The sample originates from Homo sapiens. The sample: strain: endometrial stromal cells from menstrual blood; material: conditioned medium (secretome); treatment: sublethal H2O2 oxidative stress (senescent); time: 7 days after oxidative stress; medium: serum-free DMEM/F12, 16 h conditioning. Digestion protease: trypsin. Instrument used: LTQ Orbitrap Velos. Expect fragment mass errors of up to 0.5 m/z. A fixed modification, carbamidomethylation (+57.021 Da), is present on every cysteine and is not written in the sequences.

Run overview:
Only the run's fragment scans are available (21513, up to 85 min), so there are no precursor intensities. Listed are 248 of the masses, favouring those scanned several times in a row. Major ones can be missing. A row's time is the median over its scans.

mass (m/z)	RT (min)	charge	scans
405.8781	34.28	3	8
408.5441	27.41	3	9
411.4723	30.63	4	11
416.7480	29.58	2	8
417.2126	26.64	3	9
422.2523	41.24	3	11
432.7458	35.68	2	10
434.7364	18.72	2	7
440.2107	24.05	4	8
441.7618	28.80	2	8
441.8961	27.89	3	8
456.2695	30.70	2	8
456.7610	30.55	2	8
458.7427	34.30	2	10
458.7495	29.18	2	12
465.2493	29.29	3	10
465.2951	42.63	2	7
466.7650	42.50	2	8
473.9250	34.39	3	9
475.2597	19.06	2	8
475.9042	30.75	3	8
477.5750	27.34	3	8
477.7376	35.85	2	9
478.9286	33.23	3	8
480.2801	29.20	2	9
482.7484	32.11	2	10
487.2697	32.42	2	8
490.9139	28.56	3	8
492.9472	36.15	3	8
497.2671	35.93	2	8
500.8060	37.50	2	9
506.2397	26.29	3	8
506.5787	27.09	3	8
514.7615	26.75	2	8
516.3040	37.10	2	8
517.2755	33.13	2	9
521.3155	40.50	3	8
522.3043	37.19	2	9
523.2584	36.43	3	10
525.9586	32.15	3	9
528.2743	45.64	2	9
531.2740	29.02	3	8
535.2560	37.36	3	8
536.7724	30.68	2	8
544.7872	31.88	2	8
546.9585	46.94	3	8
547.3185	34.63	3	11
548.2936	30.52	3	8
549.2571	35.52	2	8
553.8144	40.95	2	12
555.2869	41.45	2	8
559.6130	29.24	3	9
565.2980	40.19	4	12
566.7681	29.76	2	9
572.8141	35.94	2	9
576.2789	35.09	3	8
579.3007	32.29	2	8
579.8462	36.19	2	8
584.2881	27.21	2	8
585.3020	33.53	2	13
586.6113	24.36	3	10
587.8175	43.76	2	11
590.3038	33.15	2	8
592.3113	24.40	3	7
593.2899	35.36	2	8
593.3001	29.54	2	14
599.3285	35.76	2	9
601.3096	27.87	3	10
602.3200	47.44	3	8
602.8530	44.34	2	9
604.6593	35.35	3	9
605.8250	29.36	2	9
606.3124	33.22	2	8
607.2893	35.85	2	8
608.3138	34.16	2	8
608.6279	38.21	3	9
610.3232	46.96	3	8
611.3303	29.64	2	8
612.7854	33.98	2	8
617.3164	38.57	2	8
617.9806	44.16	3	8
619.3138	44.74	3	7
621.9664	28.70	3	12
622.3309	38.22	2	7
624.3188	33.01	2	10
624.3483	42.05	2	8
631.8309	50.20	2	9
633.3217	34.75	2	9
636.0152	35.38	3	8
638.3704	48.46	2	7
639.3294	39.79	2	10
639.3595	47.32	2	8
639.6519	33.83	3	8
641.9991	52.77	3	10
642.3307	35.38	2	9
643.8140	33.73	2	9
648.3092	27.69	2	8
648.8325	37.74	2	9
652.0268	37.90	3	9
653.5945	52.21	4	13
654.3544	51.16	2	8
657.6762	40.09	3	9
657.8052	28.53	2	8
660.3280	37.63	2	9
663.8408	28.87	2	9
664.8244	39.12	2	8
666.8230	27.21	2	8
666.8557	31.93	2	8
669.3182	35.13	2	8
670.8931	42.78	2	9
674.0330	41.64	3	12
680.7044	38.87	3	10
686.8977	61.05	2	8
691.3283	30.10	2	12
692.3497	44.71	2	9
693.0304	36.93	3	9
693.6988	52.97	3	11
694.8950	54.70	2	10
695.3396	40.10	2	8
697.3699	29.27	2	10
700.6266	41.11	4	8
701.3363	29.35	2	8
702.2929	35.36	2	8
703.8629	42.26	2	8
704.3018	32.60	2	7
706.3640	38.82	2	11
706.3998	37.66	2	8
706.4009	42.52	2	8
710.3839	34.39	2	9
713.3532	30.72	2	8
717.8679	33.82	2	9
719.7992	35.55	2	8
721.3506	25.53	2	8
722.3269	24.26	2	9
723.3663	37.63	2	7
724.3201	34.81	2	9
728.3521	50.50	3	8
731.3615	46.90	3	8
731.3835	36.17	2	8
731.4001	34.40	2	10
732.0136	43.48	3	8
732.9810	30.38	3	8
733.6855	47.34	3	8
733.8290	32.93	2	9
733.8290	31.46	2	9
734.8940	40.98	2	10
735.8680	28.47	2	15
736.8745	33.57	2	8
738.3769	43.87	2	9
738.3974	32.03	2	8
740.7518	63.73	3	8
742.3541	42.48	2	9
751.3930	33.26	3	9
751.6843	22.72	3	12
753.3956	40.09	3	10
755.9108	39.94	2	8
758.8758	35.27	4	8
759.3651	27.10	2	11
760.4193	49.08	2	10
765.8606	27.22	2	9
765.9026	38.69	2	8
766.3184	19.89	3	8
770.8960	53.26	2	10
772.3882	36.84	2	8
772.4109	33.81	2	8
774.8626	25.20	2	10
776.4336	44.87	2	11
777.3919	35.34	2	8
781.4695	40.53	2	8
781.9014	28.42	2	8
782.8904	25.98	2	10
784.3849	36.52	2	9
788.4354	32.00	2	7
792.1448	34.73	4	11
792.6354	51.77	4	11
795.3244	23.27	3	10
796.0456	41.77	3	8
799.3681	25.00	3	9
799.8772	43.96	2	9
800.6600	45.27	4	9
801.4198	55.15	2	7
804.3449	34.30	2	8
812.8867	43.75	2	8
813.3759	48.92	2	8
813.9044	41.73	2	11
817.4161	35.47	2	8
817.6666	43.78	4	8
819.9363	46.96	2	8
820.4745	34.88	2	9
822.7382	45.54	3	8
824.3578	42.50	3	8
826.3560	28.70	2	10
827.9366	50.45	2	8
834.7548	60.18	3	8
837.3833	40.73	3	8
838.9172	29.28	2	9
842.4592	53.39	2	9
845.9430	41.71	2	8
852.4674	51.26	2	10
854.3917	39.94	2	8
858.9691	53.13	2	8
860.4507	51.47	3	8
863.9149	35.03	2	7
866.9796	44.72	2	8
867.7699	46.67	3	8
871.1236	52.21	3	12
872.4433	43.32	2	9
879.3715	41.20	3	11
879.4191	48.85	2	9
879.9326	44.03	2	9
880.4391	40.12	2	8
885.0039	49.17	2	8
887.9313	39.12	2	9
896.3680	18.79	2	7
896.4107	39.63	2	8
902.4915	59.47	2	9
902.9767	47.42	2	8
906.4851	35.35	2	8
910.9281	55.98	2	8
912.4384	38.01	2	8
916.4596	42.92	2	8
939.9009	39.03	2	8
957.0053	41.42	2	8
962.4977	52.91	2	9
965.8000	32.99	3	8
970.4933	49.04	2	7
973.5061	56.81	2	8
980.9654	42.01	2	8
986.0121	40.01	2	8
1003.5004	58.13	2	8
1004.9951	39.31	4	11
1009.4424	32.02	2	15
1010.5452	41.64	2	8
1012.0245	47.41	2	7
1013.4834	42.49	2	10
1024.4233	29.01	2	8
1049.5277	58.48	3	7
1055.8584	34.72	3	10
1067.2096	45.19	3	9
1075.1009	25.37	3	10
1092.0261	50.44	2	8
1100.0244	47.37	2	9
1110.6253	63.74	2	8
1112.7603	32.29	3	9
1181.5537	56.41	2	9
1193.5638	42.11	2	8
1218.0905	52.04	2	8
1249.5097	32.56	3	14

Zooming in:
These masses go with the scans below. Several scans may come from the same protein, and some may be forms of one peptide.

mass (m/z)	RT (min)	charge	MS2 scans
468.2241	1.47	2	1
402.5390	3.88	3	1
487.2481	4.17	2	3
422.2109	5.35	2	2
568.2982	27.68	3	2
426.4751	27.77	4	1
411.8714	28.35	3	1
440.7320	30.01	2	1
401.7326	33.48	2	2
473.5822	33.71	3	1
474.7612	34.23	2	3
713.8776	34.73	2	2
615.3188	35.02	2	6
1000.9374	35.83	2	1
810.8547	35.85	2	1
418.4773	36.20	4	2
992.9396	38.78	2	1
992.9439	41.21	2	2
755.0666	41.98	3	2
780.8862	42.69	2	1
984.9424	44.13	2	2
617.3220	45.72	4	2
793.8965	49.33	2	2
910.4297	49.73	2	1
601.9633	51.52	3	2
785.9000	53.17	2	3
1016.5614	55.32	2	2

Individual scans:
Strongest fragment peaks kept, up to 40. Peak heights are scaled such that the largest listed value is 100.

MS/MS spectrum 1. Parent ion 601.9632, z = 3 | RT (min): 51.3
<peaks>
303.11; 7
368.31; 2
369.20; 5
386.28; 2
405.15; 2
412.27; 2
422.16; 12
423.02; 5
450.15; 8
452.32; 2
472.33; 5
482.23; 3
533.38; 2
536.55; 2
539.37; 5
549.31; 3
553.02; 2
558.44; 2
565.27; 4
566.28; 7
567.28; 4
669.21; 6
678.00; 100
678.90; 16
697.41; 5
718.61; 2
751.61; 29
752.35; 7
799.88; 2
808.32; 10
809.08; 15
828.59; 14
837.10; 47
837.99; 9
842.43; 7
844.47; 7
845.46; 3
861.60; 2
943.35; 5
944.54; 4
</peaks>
Peptide matches:
1. MGNFPWQVFTNIHGR 0.99
Source protein: Complement C1r subcomponent (C1R, P00736)
Assigned peaks: 369.20 is y_3; 482.23 is y_4; 697.41 is y_6; 844.47 is y_7; 678.00 is y_11++; 751.61 is y_12++; 808.32 is y_13++; 837.10 is y_14++; 303.11 is b_3; 450.15 is b_4; 422.16 is a_4 or b_7-H2O++; 845.46 is y_7 13C

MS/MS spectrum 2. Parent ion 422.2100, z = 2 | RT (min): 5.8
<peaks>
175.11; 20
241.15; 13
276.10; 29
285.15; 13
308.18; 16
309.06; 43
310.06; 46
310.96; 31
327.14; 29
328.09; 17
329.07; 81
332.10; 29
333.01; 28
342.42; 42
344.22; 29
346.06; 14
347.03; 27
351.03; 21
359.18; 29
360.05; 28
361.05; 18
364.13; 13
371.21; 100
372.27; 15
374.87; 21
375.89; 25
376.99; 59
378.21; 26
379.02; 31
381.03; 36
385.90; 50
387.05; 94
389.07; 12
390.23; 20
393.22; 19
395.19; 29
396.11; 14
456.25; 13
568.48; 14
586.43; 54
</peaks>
Peptide matches:
1. CPSQPVR 0.99
Source protein: Procollagen C-endopeptidase enhancer 1 (PCOLCE, Q15113)
Assigned peaks: 175.11 is y_1; 371.21 is y_3; 586.43 is y_5; 342.42 is y_6++; 327.14 is b_3-H2O; 456.25 is b_4-NH3; 372.27 is y_3 13C

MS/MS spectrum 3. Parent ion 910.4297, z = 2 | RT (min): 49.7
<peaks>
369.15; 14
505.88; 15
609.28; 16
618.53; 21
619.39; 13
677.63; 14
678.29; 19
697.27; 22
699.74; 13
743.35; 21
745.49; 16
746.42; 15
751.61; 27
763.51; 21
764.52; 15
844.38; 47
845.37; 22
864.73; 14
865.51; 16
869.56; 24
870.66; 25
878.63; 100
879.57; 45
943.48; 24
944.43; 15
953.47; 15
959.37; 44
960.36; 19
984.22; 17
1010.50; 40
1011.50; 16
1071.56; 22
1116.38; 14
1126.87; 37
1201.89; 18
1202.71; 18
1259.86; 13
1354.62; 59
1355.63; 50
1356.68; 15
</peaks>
Against scan 1, this peptide measures about 15.98 Da heavier. The peaks in common include that scan's y_3, y_6, y_7, y_11++ and y_12++.
Peptide matches:
1. M[Oxidation]GNFPWQVFTNIHGR 0.90
Source protein: Complement C1r subcomponent (C1R, P00736)
Assigned peaks: 369.15 is y_3; 697.27 is y_6; 844.38 is y_7; 943.48 is y_8; 1071.56 is y_9; 1354.62 is y_11; 678.29 is y_11++; 751.61 is y_12++; 959.37 is b_8-NH3; 845.37 is y_7 13C; 944.43 is y_8 13C; 960.36 is b_8-NH3 13C; 1355.63 is y_11 13C

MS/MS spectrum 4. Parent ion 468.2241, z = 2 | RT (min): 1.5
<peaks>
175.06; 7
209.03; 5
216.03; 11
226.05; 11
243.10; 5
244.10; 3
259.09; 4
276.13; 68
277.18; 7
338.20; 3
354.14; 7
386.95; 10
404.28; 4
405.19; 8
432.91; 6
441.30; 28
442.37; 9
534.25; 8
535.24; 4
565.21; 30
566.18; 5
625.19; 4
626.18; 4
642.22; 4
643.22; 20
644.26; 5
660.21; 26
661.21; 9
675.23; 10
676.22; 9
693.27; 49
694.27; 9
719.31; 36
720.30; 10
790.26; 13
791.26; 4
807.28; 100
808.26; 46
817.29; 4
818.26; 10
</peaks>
Peptide matches:
1. KNQCETR 0.99
Source protein: Prostaglandin-H2 D-isomerase (PTGDS, P41222)
Assigned peaks: 175.06 is y_1; 276.13 is y_2; 405.19 is y_3; 565.21 is y_4; 693.27 is y_5; 807.28 is y_6; 404.28 is y_6++; 243.10 is b_2; 660.21 is b_5; 259.09 is y_2-NH3; 675.23 is y_5-H2O; 790.26 is y_6-NH3; 226.05 is b_2-NH3; 354.14 is b_3-NH3; 642.22 is b_5-H2O; 643.22 is b_5-NH3; 566.18 is y_4 13C; 644.26 is b_5-NH3 13C; 661.21 is b_5 13C; 694.27 is y_5 13C; 791.26 is y_6-NH3 13C; 808.26 is y_6 13C

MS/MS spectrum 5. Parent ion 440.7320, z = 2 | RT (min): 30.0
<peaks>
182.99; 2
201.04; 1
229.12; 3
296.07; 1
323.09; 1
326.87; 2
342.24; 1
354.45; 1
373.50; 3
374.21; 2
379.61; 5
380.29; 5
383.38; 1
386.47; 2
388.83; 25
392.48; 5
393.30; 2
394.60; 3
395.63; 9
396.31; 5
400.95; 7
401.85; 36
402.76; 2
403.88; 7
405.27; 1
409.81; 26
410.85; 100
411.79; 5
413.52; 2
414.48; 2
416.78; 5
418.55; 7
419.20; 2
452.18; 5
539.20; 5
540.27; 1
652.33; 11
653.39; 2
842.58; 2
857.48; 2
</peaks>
Peptide matches:
1. LDLSYNR 0.90
Source protein: Amphoterin-induced protein 2 (AMIGO2, Q86SJ2) (or a close relative)
Assigned peaks: 452.18 is y_3; 539.20 is y_4; 652.33 is y_5; 229.12 is b_2; 540.27 is y_4 13C; 653.39 is y_5 13C

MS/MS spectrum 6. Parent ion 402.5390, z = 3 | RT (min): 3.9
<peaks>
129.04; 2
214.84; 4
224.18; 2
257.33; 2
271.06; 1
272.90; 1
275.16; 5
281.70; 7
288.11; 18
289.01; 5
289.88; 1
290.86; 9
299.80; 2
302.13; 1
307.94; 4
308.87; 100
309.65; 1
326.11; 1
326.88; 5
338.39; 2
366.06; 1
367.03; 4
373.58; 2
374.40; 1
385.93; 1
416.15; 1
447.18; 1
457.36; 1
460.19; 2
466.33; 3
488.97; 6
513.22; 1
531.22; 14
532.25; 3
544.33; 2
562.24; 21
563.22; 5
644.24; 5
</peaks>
Peptide matches:
1. QGATGFGQGNIR 0.60
2. RMKEEEQAGK 0.05
More than one sequence is compatible with the scan.
Source protein: 4-hydroxyphenylpyruvate dioxygenase-like protein (HPDL, Q96IR7), if the peptide is right
Assigned peaks (first sequence): 288.11 is y_2; 644.24 is y_6; 562.24 is b_6; 281.70 is b_6++; 466.33 is y_9-H2O++; 531.22 is y_11-NH3++; 563.22 is b_6 13C

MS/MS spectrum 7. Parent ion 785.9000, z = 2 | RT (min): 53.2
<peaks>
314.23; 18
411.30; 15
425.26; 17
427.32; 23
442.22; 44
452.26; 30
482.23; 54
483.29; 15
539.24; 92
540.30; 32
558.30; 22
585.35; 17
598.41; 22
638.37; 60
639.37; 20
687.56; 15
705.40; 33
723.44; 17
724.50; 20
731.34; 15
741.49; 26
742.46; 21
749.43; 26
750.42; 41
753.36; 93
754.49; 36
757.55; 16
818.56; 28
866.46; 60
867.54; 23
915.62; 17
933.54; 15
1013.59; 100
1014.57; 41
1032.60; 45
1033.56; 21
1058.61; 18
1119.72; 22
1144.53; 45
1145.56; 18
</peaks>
Peptide matches:
1. LAELMFLDVSYNR 0.99
Source protein: Amphoterin-induced protein 2 (AMIGO2, Q86SJ2)
Assigned peaks: 452.26 is y_3; 539.24 is y_4; 638.37 is y_5; 753.36 is y_6; 866.46 is y_7; 1013.59 is y_8; 1144.53 is y_9; 314.23 is b_3; 427.32 is b_4; 558.30 is b_5; 705.40 is b_6; 818.56 is b_7; 933.54 is b_8; 1032.60 is b_9; 1119.72 is b_10; 540.30 is y_4 13C; 639.37 is y_5 13C; 754.49 is y_6 13C; 867.54 is y_7 13C; 1014.57 is y_8 13C; 1033.56 is b_9 13C; 1145.56 is y_9 13C

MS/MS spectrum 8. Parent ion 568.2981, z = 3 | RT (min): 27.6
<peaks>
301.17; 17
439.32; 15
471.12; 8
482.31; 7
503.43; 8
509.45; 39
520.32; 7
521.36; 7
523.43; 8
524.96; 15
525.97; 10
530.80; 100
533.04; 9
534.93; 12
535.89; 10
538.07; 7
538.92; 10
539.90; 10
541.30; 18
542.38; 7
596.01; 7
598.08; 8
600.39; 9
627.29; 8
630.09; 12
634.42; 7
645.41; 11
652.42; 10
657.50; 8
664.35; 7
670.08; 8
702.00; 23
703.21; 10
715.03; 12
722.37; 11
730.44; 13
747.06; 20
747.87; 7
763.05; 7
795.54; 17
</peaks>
Peptide matches:
1. IPSM[Oxidation]PM[Oxidation]HHINLVPGK 0.99
Source protein: Amphoterin-induced protein 2 (AMIGO2, Q86SJ2)
Assigned peaks: 301.17 is y_3; 627.29 is y_6; 439.32 is y_8++; 630.09 is y_11++; 747.06 is y_13++; 795.54 is y_14++; 530.80 is y_14+++; 482.31 is b_8++; 538.92 is b_9++; 596.01 is b_10++; 652.42 is b_11++; 702.00 is b_12++

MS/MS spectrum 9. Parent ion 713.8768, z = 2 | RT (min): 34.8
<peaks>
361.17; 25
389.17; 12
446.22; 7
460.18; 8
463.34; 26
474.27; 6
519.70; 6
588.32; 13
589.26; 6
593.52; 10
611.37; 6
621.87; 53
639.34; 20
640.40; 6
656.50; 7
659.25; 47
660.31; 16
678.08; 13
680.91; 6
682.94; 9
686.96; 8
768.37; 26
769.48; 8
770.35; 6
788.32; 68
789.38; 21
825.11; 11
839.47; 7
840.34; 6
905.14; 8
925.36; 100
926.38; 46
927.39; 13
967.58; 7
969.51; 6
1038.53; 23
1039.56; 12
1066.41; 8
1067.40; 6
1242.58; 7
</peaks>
Peptide matches:
1. ALGFIHEAQVGER 0.99
Source protein: Amphoterin-induced protein 2 (AMIGO2, Q86SJ2)
Assigned peaks: 361.17 is y_3; 460.18 is y_4; 588.32 is y_5; 659.25 is y_6; 788.32 is y_7; 925.36 is y_8; 463.34 is y_8++; 1038.53 is y_9; 519.70 is y_9++; 593.52 is y_10++; 1242.58 is y_11; 621.87 is y_11++; 389.17 is b_4; 639.34 is b_6; 768.37 is b_7; 839.47 is b_8; 967.58 is b_9; 1066.41 is b_10; 474.27 is a_5; 611.37 is a_6; 589.26 is y_5 13C; 640.40 is b_6 13C; 660.31 is y_6 13C; 769.48 is b_7 13C; 789.38 is y_7 13C; 926.38 is y_8 13C; 1039.56 is y_9 13C; 1067.40 is b_10 13C

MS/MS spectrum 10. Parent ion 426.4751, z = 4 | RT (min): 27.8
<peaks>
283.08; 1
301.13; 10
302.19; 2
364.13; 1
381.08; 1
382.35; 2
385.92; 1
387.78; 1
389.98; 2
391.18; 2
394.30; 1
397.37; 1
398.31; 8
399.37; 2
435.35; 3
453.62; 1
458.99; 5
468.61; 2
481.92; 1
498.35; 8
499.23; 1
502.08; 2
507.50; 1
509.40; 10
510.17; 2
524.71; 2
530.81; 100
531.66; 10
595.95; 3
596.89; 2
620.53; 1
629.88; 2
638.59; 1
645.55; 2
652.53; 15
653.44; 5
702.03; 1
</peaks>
Same neutral mass as scan 8, at another charge and at about the same time. Recurring here: that scan's b_10++, b_11++, y_3 and y_14+++.
Peptide matches:
1. IPSM[Oxidation]PM[Oxidation]HHINLVPGK 0.99
Source protein: Amphoterin-induced protein 2 (AMIGO2, Q86SJ2)
Assigned peaks: 301.13 is y_3; 498.35 is y_13+++; 530.81 is y_14+++; 595.95 is b_10++; 652.53 is b_11++; 435.35 is b_11+++

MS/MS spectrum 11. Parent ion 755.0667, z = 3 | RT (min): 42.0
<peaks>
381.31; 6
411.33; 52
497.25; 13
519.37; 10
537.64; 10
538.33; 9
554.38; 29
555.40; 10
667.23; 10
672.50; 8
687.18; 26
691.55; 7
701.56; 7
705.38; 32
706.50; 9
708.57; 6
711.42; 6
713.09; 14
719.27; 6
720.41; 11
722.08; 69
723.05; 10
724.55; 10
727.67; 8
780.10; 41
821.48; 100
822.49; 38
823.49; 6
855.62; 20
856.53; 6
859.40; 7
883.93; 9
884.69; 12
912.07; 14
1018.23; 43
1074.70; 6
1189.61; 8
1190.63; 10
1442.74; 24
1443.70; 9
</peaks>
Peptide matches:
1. GEPGPPGLPGSVGSPGVPGIGPPGAR 0.90
Source protein: Collagen alpha-1(IV) chain (COL4A1, P02462)
Assigned peaks: 497.25 is y_5; 554.38 is y_6; 667.23 is y_7; 724.55 is y_8; 821.48 is y_9; 411.33 is y_9++; 1074.70 is y_12; 780.10 is y_18++; 705.38 is b_8; 859.40 is b_10; 1189.61 is b_14; 672.50 is b_16++; 1442.74 is b_17; 722.08 is b_17++; 855.62 is b_20++; 883.93 is b_21++; 713.09 is b_17-H2O++; 555.40 is y_6 13C; 706.50 is b_8 13C; 822.49 is y_9 13C; 1443.70 is b_17 13C

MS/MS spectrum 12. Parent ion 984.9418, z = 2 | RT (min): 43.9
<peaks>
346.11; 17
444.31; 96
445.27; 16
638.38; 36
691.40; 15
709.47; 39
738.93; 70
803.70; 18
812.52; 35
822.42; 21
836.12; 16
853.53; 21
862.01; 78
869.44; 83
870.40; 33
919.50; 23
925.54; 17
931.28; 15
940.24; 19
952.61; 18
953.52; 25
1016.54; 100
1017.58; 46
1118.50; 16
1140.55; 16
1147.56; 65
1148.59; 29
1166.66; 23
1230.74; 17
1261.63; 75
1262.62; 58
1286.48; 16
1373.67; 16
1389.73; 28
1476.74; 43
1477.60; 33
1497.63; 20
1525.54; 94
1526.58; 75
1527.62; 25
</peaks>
Peptide matches:
1. MDVFSQNMFCAGHPSLK 0.99
Source protein: Complement C1r subcomponent (C1R, P00736)
Assigned peaks: 444.31 is y_4; 638.38 is y_6; 709.47 is y_7; 869.44 is y_8; 1016.54 is y_9; 1147.56 is y_10; 1261.63 is y_11; 1389.73 is y_12; 1476.74 is y_13; 738.93 is y_13++; 812.52 is y_14++; 862.01 is y_15++; 919.50 is y_16++; 346.11 is b_3; 822.42 is b_7; 953.52 is b_8; 1525.54 is b_13; 1497.63 is a_13; 691.40 is b_6-NH3 or y_7-H2O; 445.27 is y_4 13C; 870.40 is y_8 13C; 1017.58 is y_9 13C; 1148.59 is y_10 13C; 1262.62 is y_11 13C; 1477.60 is y_13 13C; 1526.58 is b_13 13C

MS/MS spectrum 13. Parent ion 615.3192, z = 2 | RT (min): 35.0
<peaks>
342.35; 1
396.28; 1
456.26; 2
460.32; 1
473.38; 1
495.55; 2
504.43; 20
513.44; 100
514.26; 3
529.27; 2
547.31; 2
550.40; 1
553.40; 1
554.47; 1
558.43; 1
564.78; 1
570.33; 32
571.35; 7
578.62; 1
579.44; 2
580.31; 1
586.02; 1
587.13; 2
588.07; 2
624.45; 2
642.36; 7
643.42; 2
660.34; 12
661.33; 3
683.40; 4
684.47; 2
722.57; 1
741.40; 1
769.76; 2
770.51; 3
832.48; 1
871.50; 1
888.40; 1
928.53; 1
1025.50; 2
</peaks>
Peptide matches:
1. GFPGTSLPGPSGR 0.99
Source protein: Collagen alpha-1(IV) chain (COL4A1, P02462)
Assigned peaks: 570.33 is y_6; 683.40 is y_7; 770.51 is y_8; 1025.50 is y_11; 513.44 is y_11++; 660.34 is b_7; 504.43 is y_11-H2O++; 642.36 is b_7-H2O; 571.35 is y_6 13C; 643.42 is b_7-H2O 13C; 661.33 is b_7 13C; 684.47 is y_7 13C

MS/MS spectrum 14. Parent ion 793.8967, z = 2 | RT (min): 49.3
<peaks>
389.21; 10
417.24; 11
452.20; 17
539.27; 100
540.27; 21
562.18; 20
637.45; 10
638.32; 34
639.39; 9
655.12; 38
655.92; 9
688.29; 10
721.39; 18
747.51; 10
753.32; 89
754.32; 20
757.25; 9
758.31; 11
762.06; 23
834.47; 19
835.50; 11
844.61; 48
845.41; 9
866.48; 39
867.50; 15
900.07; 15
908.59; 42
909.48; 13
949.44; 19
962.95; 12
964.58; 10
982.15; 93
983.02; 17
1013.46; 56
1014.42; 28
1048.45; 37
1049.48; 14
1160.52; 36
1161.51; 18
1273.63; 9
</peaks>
Relative to scan 7, this peptide measures about 15.99 Da heavier. Shared peaks include that scan's y_3, y_4, y_5, y_6, y_7 and y_8. Shifted by that mass: scan 7's b_6 to 721.39, b_7 to 834.47, b_8 to 949.44, b_9 to 1048.45, y_9 to 1160.52.
Peptide matches:
1. LAELM[Oxidation]FLDVSYNR 0.99
Source protein: Amphoterin-induced protein 2 (AMIGO2, Q86SJ2)
Assigned peaks: 452.20 is y_3; 539.27 is y_4; 638.32 is y_5; 753.32 is y_6; 866.48 is y_7; 1013.46 is y_8; 1160.52 is y_9; 1273.63 is y_10; 637.45 is y_10++; 721.39 is b_6; 834.47 is b_7; 949.44 is b_8; 1048.45 is b_9; 540.27 is y_4 13C; 639.39 is y_5 13C; 754.32 is y_6 13C; 835.50 is b_7 13C; 867.50 is y_7 13C; 1014.42 is y_8 13C; 1049.48 is b_9 13C; 1161.51 is y_9 13C

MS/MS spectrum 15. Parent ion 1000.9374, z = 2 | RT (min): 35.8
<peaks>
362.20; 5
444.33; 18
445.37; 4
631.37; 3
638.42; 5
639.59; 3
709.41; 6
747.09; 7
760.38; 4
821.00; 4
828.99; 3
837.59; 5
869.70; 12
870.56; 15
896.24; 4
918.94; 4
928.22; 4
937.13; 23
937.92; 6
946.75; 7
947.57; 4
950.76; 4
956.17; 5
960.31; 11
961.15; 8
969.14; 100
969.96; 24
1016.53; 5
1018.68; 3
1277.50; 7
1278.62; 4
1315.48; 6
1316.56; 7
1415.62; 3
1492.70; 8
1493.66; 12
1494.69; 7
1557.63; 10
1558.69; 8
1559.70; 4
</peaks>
Against scan 12, the neutral mass is about 31.99 Da heavier. The peaks in common include that scan's y_4, y_6, y_7 and y_9. Shifted by that mass: scan 12's b_13 to 1557.63.
Peptide matches:
1. M[Oxidation]DVFSQNM[Oxidation]FCAGHPSLK 0.99
Source protein: Complement C1r subcomponent (C1R, P00736)
Assigned peaks: 444.33 is y_4; 638.42 is y_6; 709.41 is y_7; 1016.53 is y_9; 1277.50 is y_11; 1492.70 is y_13; 747.09 is y_13++; 362.20 is b_3; 1557.63 is b_13; 869.70 is y_15++ or y_8; 445.37 is y_4 13C; 1278.62 is y_11 13C; 1558.69 is b_13 13C

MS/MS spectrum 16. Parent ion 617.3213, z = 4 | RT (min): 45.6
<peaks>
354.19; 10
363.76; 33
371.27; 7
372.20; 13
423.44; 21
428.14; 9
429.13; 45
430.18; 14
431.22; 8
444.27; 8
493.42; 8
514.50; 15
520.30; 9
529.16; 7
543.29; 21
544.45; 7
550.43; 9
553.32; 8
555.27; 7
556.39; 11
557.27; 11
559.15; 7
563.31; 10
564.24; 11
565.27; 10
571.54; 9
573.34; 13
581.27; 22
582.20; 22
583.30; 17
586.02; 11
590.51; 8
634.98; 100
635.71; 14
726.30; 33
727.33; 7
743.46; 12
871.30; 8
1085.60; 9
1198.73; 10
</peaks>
Peptide matches:
1. IVPLPGPPGAEGLPGSPGFPGPQGDR 0.90
Source protein: Collagen alpha-1(IV) chain (COL4A1, P02462)
Assigned peaks: 726.30 is y_7; 363.76 is y_7++; 514.50 is y_10++; 634.98 is y_13++; 423.44 is b_4; 520.30 is b_5; 1085.60 is b_12; 1198.73 is b_13; 871.30 is b_19++; 555.27 is y_5-NH3; 743.46 is a_8; 727.33 is y_7 13C

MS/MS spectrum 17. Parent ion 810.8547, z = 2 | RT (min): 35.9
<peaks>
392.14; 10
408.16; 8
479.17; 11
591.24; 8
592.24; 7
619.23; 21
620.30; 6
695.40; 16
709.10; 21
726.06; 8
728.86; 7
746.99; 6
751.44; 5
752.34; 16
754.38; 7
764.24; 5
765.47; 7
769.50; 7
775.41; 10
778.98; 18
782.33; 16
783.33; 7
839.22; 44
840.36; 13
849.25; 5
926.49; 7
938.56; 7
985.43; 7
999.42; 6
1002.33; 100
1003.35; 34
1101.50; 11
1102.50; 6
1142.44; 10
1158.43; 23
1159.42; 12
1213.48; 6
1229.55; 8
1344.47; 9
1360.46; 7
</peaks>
Peptide matches:
1. FEDAGVYSCIAM[Oxidation]NK 0.99
Source protein: Amphoterin-induced protein 2 (AMIGO2, Q86SJ2)
Assigned peaks: 408.16 is y_3; 479.17 is y_4; 592.24 is y_5; 752.34 is y_6; 839.22 is y_7; 1002.33 is y_8; 1101.50 is y_9; 1158.43 is y_10; 1229.55 is y_11; 1344.47 is y_12; 392.14 is b_3; 619.23 is b_6; 782.33 is b_7; 1142.44 is b_10; 1213.48 is b_11; 1360.46 is b_12; 985.43 is y_8-NH3; 764.24 is b_7-H2O; 591.24 is a_6; 754.38 is a_7; 620.30 is b_6 13C; 783.33 is b_7 13C; 840.36 is y_7 13C; 1003.35 is y_8 13C; 1102.50 is y_9 13C; 1159.42 is y_10 13C

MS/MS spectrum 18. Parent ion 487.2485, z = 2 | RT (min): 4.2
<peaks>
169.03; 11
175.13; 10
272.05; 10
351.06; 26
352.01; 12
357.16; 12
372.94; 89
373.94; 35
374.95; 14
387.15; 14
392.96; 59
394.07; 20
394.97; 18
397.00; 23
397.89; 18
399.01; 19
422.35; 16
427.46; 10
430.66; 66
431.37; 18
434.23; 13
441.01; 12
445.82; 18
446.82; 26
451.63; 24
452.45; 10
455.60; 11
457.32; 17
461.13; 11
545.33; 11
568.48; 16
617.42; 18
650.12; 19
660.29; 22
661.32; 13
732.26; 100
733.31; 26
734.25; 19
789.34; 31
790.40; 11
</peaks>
Peptide matches:
1. IKDCGQPR 0.99
Source protein: Complement C1r subcomponent (C1R, P00736)
Assigned peaks: 175.13 is y_1; 272.05 is y_2; 457.32 is y_4; 617.42 is y_5; 732.26 is y_6; 430.66 is y_7++; 357.16 is b_3; 733.31 is y_6 13C

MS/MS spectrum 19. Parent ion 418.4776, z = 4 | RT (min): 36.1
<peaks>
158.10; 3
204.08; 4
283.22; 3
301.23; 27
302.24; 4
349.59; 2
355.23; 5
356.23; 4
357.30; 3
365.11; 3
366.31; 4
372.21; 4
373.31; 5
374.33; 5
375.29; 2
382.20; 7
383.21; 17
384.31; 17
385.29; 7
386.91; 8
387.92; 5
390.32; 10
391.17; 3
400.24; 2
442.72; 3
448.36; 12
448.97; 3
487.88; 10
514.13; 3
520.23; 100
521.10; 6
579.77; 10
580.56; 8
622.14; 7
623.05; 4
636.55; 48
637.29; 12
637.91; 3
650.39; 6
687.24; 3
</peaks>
Against scan 10, this peptide measures about 31.99 Da lighter. Recurring here: scan 10's y_3. Shifted by that mass, divided by the ion's charge: scan 10's b_10++ to 579.77, b_11++ to 636.55, y_13+++ to 487.88, y_14+++ to 520.23.
Peptide matches:
1. IPSMPMHHINLVPGK 0.99
Source protein: Amphoterin-induced protein 2 (AMIGO2, Q86SJ2)
Assigned peaks: 204.08 is y_2; 301.23 is y_3; 400.24 is y_4; 487.88 is y_13+++; 520.23 is y_14+++; 579.77 is b_10++; 636.55 is b_11++; 283.22 is y_3-H2O; 383.21 is y_4-NH3

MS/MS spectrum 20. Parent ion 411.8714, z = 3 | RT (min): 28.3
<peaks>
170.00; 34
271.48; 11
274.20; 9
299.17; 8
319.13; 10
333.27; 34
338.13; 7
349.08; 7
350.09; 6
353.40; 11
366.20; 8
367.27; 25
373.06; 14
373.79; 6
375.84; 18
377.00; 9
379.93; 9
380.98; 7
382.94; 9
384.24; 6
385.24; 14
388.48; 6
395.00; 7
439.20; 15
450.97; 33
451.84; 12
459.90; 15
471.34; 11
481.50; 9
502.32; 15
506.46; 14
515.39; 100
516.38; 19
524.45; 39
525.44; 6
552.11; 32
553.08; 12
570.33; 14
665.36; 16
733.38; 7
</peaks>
Peptide matches:
1. KGQVALCQGCL 0.60
2. WEQTHLTYR 0.15
More than one sequence is compatible with the scan.
Source protein: Alpha-1,6-mannosylglycoprotein 6-beta-N-acetylglucosaminyltransferase B (MGAT5B, Q3V5L5), if the peptide is right
Assigned peaks (first sequence): 349.08 is y_3; 299.17 is b_6++; 552.11 is b_10++; 274.20 is y_2-H2O; 733.38 is y_6-NH3; 385.24 is a_4

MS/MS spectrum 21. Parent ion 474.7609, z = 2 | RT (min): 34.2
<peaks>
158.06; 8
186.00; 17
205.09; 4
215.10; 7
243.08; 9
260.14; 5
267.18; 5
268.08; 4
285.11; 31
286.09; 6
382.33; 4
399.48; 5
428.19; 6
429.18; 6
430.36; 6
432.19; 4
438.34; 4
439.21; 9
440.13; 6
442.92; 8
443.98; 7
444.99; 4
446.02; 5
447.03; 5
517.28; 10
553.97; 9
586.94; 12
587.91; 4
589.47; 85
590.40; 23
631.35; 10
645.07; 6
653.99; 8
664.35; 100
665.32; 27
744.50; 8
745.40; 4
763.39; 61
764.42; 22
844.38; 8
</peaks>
Peptide matches:
1. NAVFQELK 0.99
Source protein: Amphoterin-induced protein 2 (AMIGO2, Q86SJ2)
Assigned peaks: 260.14 is y_2; 517.28 is y_4; 664.35 is y_5; 763.39 is y_6; 382.33 is y_6++; 186.00 is b_2; 285.11 is b_3; 432.19 is b_4; 243.08 is y_2-NH3; 267.18 is b_3-H2O; 158.06 is a_2; 665.32 is y_5 13C; 764.42 is y_6 13C

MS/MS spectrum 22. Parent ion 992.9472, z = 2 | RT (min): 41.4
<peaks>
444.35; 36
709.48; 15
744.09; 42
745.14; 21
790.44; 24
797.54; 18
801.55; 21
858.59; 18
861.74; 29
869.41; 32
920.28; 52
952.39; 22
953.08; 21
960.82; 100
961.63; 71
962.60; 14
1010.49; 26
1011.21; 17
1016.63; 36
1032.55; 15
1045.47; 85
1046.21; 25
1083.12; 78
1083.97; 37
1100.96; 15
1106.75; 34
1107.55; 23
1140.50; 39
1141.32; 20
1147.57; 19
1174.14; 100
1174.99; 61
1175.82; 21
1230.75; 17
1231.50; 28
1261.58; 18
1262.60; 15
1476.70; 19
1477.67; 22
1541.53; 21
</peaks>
Relative to scan 15, the neutral mass is about 15.98 Da lighter. Shared peaks include that scan's y_4, y_7 and y_9. Shifted by that mass: scan 15's b_13 to 1541.53, y_11 to 1261.58, y_13 to 1476.70.
Peptide matches:
1. M[Oxidation]DVFSQNMFCAGHPSLK 0.90
Source protein: Complement C1r subcomponent (C1R, P00736)
Assigned peaks: 444.35 is y_4; 709.48 is y_7; 869.41 is y_8; 1016.63 is y_9; 1147.57 is y_10; 1261.58 is y_11; 1476.70 is y_13; 1541.53 is b_13; 920.28 is b_16++; 952.39 is b_8-NH3; 1262.60 is y_11 13C; 1477.67 is y_13 13C

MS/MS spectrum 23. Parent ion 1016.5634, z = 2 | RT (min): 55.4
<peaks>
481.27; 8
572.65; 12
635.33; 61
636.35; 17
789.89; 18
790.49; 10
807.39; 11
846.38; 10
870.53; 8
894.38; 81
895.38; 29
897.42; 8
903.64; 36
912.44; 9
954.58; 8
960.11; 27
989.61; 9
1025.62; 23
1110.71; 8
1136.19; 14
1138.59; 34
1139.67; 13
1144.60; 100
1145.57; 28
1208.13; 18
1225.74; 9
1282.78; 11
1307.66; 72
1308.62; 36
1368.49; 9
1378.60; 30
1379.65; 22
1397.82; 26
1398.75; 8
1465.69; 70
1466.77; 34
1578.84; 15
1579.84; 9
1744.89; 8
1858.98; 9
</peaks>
Peptide matches:
1. ILGGLLSAYHLSGDSLFLR 0.99
Source protein: Endoplasmic reticulum mannosyl-oligosaccharide 1,2-alpha-mannosidase (MAN1B1, Q9UKM7)
Assigned peaks: 635.33 is y_5; 807.39 is y_7; 894.38 is y_8; 1144.60 is y_10; 572.65 is y_10++; 1307.66 is y_11; 1378.60 is y_12; 1465.69 is y_13; 1578.84 is y_14; 789.89 is y_14++; 846.38 is y_15++; 903.64 is y_17++; 960.11 is y_18++; 1025.62 is b_10; 1138.59 is b_11; 1225.74 is b_12; 1282.78 is b_13; 1397.82 is b_14; 1744.89 is b_17; 989.61 is y_9-H2O; 870.53 is b_9-H2O; 1110.71 is a_11; 895.38 is y_8 13C; 1139.67 is b_11 13C; 1145.57 is y_10 13C; 1308.62 is y_11 13C; 1379.65 is y_12 13C; 1398.75 is b_14 13C; 1466.77 is y_13 13C

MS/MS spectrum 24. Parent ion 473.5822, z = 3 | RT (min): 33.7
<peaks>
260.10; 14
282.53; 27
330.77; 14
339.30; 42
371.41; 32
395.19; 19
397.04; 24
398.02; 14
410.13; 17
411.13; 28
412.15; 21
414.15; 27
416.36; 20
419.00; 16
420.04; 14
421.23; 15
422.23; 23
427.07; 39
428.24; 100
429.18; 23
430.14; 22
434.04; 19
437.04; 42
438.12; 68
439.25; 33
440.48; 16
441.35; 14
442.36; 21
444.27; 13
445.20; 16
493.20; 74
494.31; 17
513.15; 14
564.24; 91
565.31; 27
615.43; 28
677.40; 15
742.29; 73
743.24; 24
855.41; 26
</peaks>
Peptide matches:
1. SPQSLSAAIAAM[Oxidation]QK 0.90
Source protein: Matrix metalloproteinase-14 (MMP14, P50281)
Assigned peaks: 422.23 is y_3; 493.20 is y_4; 564.24 is y_5; 677.40 is y_6; 339.30 is y_6++; 410.13 is y_8++; 513.15 is b_5; 742.29 is b_8; 371.41 is b_8++; 855.41 is b_9; 428.24 is b_9++; 494.31 is y_4 13C; 565.31 is y_5 13C; 743.24 is b_8 13C

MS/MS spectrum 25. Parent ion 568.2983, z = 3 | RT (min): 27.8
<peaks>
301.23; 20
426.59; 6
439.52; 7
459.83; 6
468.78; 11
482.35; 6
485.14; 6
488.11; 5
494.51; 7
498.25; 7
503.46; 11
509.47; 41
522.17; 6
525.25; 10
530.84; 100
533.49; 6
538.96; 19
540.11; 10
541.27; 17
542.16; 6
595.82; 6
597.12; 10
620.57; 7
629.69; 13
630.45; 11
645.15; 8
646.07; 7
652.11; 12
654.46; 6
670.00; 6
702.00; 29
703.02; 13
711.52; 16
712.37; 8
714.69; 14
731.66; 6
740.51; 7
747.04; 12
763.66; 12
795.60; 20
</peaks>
The same precursor as scan 8 and at about the same time. Recurring here: scan 8's b_10++, b_12++, y_3, y_8++, y_11++, y_13++, y_14++ and y_14+++.
Peptide matches:
1. IPSM[Oxidation]PM[Oxidation]HHINLVPGK 0.99
Source protein: Amphoterin-induced protein 2 (AMIGO2, Q86SJ2)
Assigned peaks: 301.23 is y_3; 740.51 is y_7; 439.52 is y_8++; 629.69 is y_11++; 747.04 is y_13++; 795.60 is y_14++; 530.84 is y_14+++; 482.35 is b_8++; 538.96 is b_9++; 595.82 is b_10++; 702.00 is b_12++

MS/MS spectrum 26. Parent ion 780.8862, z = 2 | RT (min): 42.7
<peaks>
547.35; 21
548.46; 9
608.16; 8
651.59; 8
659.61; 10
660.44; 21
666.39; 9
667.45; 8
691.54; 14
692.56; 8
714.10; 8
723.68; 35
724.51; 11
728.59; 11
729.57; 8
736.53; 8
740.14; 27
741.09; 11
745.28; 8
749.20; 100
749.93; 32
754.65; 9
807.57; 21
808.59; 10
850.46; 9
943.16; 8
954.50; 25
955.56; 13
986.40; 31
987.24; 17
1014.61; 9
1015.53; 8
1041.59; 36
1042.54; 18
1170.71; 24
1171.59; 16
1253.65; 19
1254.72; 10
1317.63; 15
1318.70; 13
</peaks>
Peptide matches:
1. DKM[Oxidation]ESFFLGETLK 0.99
Source protein: Endoplasmic reticulum mannosyl-oligosaccharide 1,2-alpha-mannosidase (MAN1B1, Q9UKM7)
Assigned peaks: 547.35 is y_5; 660.44 is y_6; 807.57 is y_7; 954.50 is y_8; 1041.59 is y_9; 1170.71 is y_10; 1317.63 is y_11; 659.61 is y_11++; 723.68 is y_12++; 1014.61 is b_8; 651.59 is b_11++; 548.46 is y_5 13C; 808.59 is y_7 13C; 955.56 is y_8 13C; 1042.54 is y_9 13C; 1171.59 is y_10 13C; 1318.70 is y_11 13C

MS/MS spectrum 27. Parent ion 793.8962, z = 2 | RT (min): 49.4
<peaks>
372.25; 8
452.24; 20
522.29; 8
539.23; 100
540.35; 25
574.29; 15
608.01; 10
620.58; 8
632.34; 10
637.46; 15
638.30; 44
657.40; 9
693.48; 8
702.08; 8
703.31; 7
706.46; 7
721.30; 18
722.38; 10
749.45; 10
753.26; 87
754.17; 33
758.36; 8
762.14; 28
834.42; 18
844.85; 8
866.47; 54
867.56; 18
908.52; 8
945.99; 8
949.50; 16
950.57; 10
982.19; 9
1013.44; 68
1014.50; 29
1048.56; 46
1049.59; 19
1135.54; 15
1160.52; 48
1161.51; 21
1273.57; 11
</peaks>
Same precursor as scan 14 and at about the same time. Shared peaks include scan 14's y_4, y_5, y_6, y_7, y_8, y_9, y_10 and y_10++.
Peptide matches:
1. LAELM[Oxidation]FLDVSYNR 0.99
Source protein: Amphoterin-induced protein 2 (AMIGO2, Q86SJ2)
Assigned peaks: 452.24 is y_3; 539.23 is y_4; 638.30 is y_5; 753.26 is y_6; 866.47 is y_7; 1013.44 is y_8; 1160.52 is y_9; 1273.57 is y_10; 637.46 is y_10++; 702.08 is y_11++; 574.29 is b_5; 721.30 is b_6; 834.42 is b_7; 949.50 is b_8; 1048.56 is b_9; 1135.54 is b_10; 522.29 is y_4-NH3; 540.35 is y_4 13C; 722.38 is b_6 13C; 754.17 is y_6 13C; 867.56 is y_7 13C; 950.57 is b_8 13C; 1014.50 is y_8 13C; 1049.59 is b_9 13C; 1161.51 is y_9 13C

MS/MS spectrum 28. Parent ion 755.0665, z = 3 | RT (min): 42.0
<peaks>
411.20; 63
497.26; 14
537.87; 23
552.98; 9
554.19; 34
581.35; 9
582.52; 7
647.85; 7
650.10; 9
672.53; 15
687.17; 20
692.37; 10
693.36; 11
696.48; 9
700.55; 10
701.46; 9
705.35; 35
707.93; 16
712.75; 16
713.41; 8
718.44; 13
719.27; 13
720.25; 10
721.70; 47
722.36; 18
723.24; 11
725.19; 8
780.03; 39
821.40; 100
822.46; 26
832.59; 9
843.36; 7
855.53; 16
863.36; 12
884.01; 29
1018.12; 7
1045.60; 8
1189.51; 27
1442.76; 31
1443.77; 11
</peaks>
Same precursor as scan 11 and at about the same time. Shared peaks include that scan's b_17++, b_20++, b_21++, y_5, y_6, y_9, y_9++ and y_18++.
Peptide matches:
1. GEPGPPGLPGSVGSPGVPGIGPPGAR 0.90
Source protein: Collagen alpha-1(IV) chain (COL4A1, P02462)
Assigned peaks: 497.26 is y_5; 554.19 is y_6; 821.40 is y_9; 411.20 is y_9++; 537.87 is y_12++; 581.35 is y_13++; 780.03 is y_18++; 705.35 is b_8; 1189.51 is b_14; 672.53 is b_16++; 1442.76 is b_17; 721.70 is b_17++; 855.53 is b_20++; 884.01 is b_21++; 712.75 is b_17-H2O++; 822.46 is y_9 13C; 1443.77 is b_17 13C

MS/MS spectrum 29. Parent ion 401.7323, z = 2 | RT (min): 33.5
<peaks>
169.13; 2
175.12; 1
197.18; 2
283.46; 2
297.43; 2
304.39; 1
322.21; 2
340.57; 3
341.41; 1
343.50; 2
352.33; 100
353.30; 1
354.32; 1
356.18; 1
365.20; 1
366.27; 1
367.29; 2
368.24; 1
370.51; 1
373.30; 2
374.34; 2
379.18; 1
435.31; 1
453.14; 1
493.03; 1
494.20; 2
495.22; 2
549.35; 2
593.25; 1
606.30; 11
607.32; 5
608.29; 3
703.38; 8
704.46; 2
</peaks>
Peptide matches:
1. VPGNLFR 0.99
Source protein: Amphoterin-induced protein 2 (AMIGO2, Q86SJ2)
Assigned peaks: 606.30 is y_5; 703.38 is y_6; 352.33 is y_6++; 197.18 is b_2; 169.13 is a_2; 607.32 is y_5 13C; 704.46 is y_6 13C

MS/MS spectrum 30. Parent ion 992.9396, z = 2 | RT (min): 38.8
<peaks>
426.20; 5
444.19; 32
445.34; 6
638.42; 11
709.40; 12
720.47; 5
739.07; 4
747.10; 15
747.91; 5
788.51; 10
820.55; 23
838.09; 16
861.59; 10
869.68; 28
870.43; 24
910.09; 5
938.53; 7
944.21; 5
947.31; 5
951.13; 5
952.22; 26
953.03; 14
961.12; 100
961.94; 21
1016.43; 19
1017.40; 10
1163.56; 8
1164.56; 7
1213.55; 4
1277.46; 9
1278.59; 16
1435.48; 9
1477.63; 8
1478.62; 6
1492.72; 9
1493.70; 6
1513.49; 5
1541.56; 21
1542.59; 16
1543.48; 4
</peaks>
The same precursor as scan 22, but 3 min earlier. A modification may sit on another residue here, which would move the fragments between the two sites. Recurring here: scan 22's b_13, y_4, y_7 and y_9.
Peptide matches:
1. MDVFSQNM[Oxidation]FCAGHPSLK 0.98
Source protein: Complement C1r subcomponent (C1R, P00736)
Assigned peaks: 444.19 is y_4; 638.42 is y_6; 709.40 is y_7; 1016.43 is y_9; 1163.56 is y_10; 1277.46 is y_11; 1492.72 is y_13; 747.10 is y_13++; 820.55 is y_14++; 1541.56 is b_13; 952.22 is b_8-NH3; 1513.49 is a_13; 869.68 is y_8 or y_15++; 445.34 is y_4 13C; 953.03 is b_8-NH3 13C; 1017.40 is y_9 13C; 1164.56 is y_10 13C; 1493.70 is y_13 13C; 1542.59 is b_13 13C

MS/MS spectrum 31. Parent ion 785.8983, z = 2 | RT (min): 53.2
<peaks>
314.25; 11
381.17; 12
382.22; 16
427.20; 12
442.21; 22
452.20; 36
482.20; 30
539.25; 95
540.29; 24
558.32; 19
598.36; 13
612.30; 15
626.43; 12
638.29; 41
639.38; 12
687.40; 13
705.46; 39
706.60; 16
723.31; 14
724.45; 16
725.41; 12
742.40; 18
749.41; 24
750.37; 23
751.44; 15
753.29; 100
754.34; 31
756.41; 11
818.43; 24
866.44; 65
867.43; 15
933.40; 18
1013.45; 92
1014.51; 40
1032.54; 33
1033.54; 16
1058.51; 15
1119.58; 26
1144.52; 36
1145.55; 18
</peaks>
The same precursor as scan 7 and at about the same time. Recurring here: that scan's b_10, y_3, y_4, y_5, y_6, y_7, y_8 and y_9.
Peptide matches:
1. LAELMFLDVSYNR 0.99
Source protein: Amphoterin-induced protein 2 (AMIGO2, Q86SJ2)
Assigned peaks: 452.20 is y_3; 539.25 is y_4; 638.29 is y_5; 753.29 is y_6; 866.44 is y_7; 1013.45 is y_8; 1144.52 is y_9; 314.25 is b_3; 427.20 is b_4; 558.32 is b_5; 705.46 is b_6; 818.43 is b_7; 933.40 is b_8; 1032.54 is b_9; 1119.58 is b_10; 687.40 is b_6-H2O; 639.38 is y_5 13C; 706.60 is b_6 13C; 754.34 is y_6 13C; 867.43 is y_7 13C; 1014.51 is y_8 13C; 1033.54 is b_9 13C; 1145.55 is y_9 13C

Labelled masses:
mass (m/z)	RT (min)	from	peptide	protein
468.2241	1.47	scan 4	KNQCETR	PTGDS
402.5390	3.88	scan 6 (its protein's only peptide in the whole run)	QGATGFGQGNIR (uncertain)	HPDL, if the peptide is right (rests on one peptide)
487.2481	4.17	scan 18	IKDCGQPR	C1R
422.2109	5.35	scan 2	CPSQPVR	PCOLCE
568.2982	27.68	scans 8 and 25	IPSM[Oxidation]PM[Oxidation]HHINLVPGK	AMIGO2
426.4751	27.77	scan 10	IPSM[Oxidation]PM[Oxidation]HHINLVPGK	AMIGO2
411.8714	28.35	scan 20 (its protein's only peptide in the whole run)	KGQVALCQGCL (uncertain)	MGAT5B, if the peptide is right (rests on one peptide)
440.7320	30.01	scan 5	LDLSYNR	AMIGO2 (or a close relative)
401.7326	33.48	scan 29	VPGNLFR	AMIGO2
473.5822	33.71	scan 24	SPQSLSAAIAAM[Oxidation]QK	MMP14
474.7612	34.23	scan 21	NAVFQELK	AMIGO2
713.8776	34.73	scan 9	ALGFIHEAQVGER	AMIGO2
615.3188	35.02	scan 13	GFPGTSLPGPSGR	COL4A1
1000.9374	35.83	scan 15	M[Oxidation]DVFSQNM[Oxidation]FCAGHPSLK	C1R
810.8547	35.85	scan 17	FEDAGVYSCIAM[Oxidation]NK	AMIGO2
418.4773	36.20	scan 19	IPSMPMHHINLVPGK	AMIGO2
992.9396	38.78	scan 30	MDVFSQNM[Oxidation]FCAGHPSLK	C1R
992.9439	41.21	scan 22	M[Oxidation]DVFSQNMFCAGHPSLK	C1R
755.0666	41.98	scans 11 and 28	GEPGPPGLPGSVGSPGVPGIGPPGAR	COL4A1
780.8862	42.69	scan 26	DKM[Oxidation]ESFFLGETLK	MAN1B1
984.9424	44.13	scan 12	MDVFSQNMFCAGHPSLK	C1R
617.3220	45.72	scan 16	IVPLPGPPGAEGLPGSPGFPGPQGDR	COL4A1
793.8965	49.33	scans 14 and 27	LAELM[Oxidation]FLDVSYNR	AMIGO2
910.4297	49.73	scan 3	M[Oxidation]GNFPWQVFTNIHGR	C1R
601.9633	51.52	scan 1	MGNFPWQVFTNIHGR	C1R
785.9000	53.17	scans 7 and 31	LAELMFLDVSYNR	AMIGO2
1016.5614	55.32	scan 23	ILGGLLSAYHLSGDSLFLR	MAN1B1

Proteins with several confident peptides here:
- Scans 1, 3, 12, 15, 18, 22 and 30: 3 peptides of Complement C1r subcomponent (C1R, P00736). These scans cover residues 373-380, 472-486 and 630-646 of its 705 residues.
- Scans 5, 7, 8, 9, 10, 14, 17, 19, 21, 25, 27, 29 and 31: 7 peptides of Amphoterin-induced protein 2 (AMIGO2, Q86SJ2). These scans cover residues 62-68, 73-79, 134-141, 191-218, 293-305 and 355-368 of its 522 residues. 1 of the peptides could also come from a close relative.
- Scans 11, 13, 16 and 28: 3 peptides of Collagen alpha-1(IV) chain (COL4A1, P02462). These scans cover residues 397-409, 641-666 and 782-807 of its 1669 residues.
- Scans 23 and 26: 2 peptides of Endoplasmic reticulum mannosyl-oligosaccharide 1,2-alpha-mannosidase (MAN1B1, Q9UKM7). These scans cover residues 335-353 and 654-666 of its 699 residues.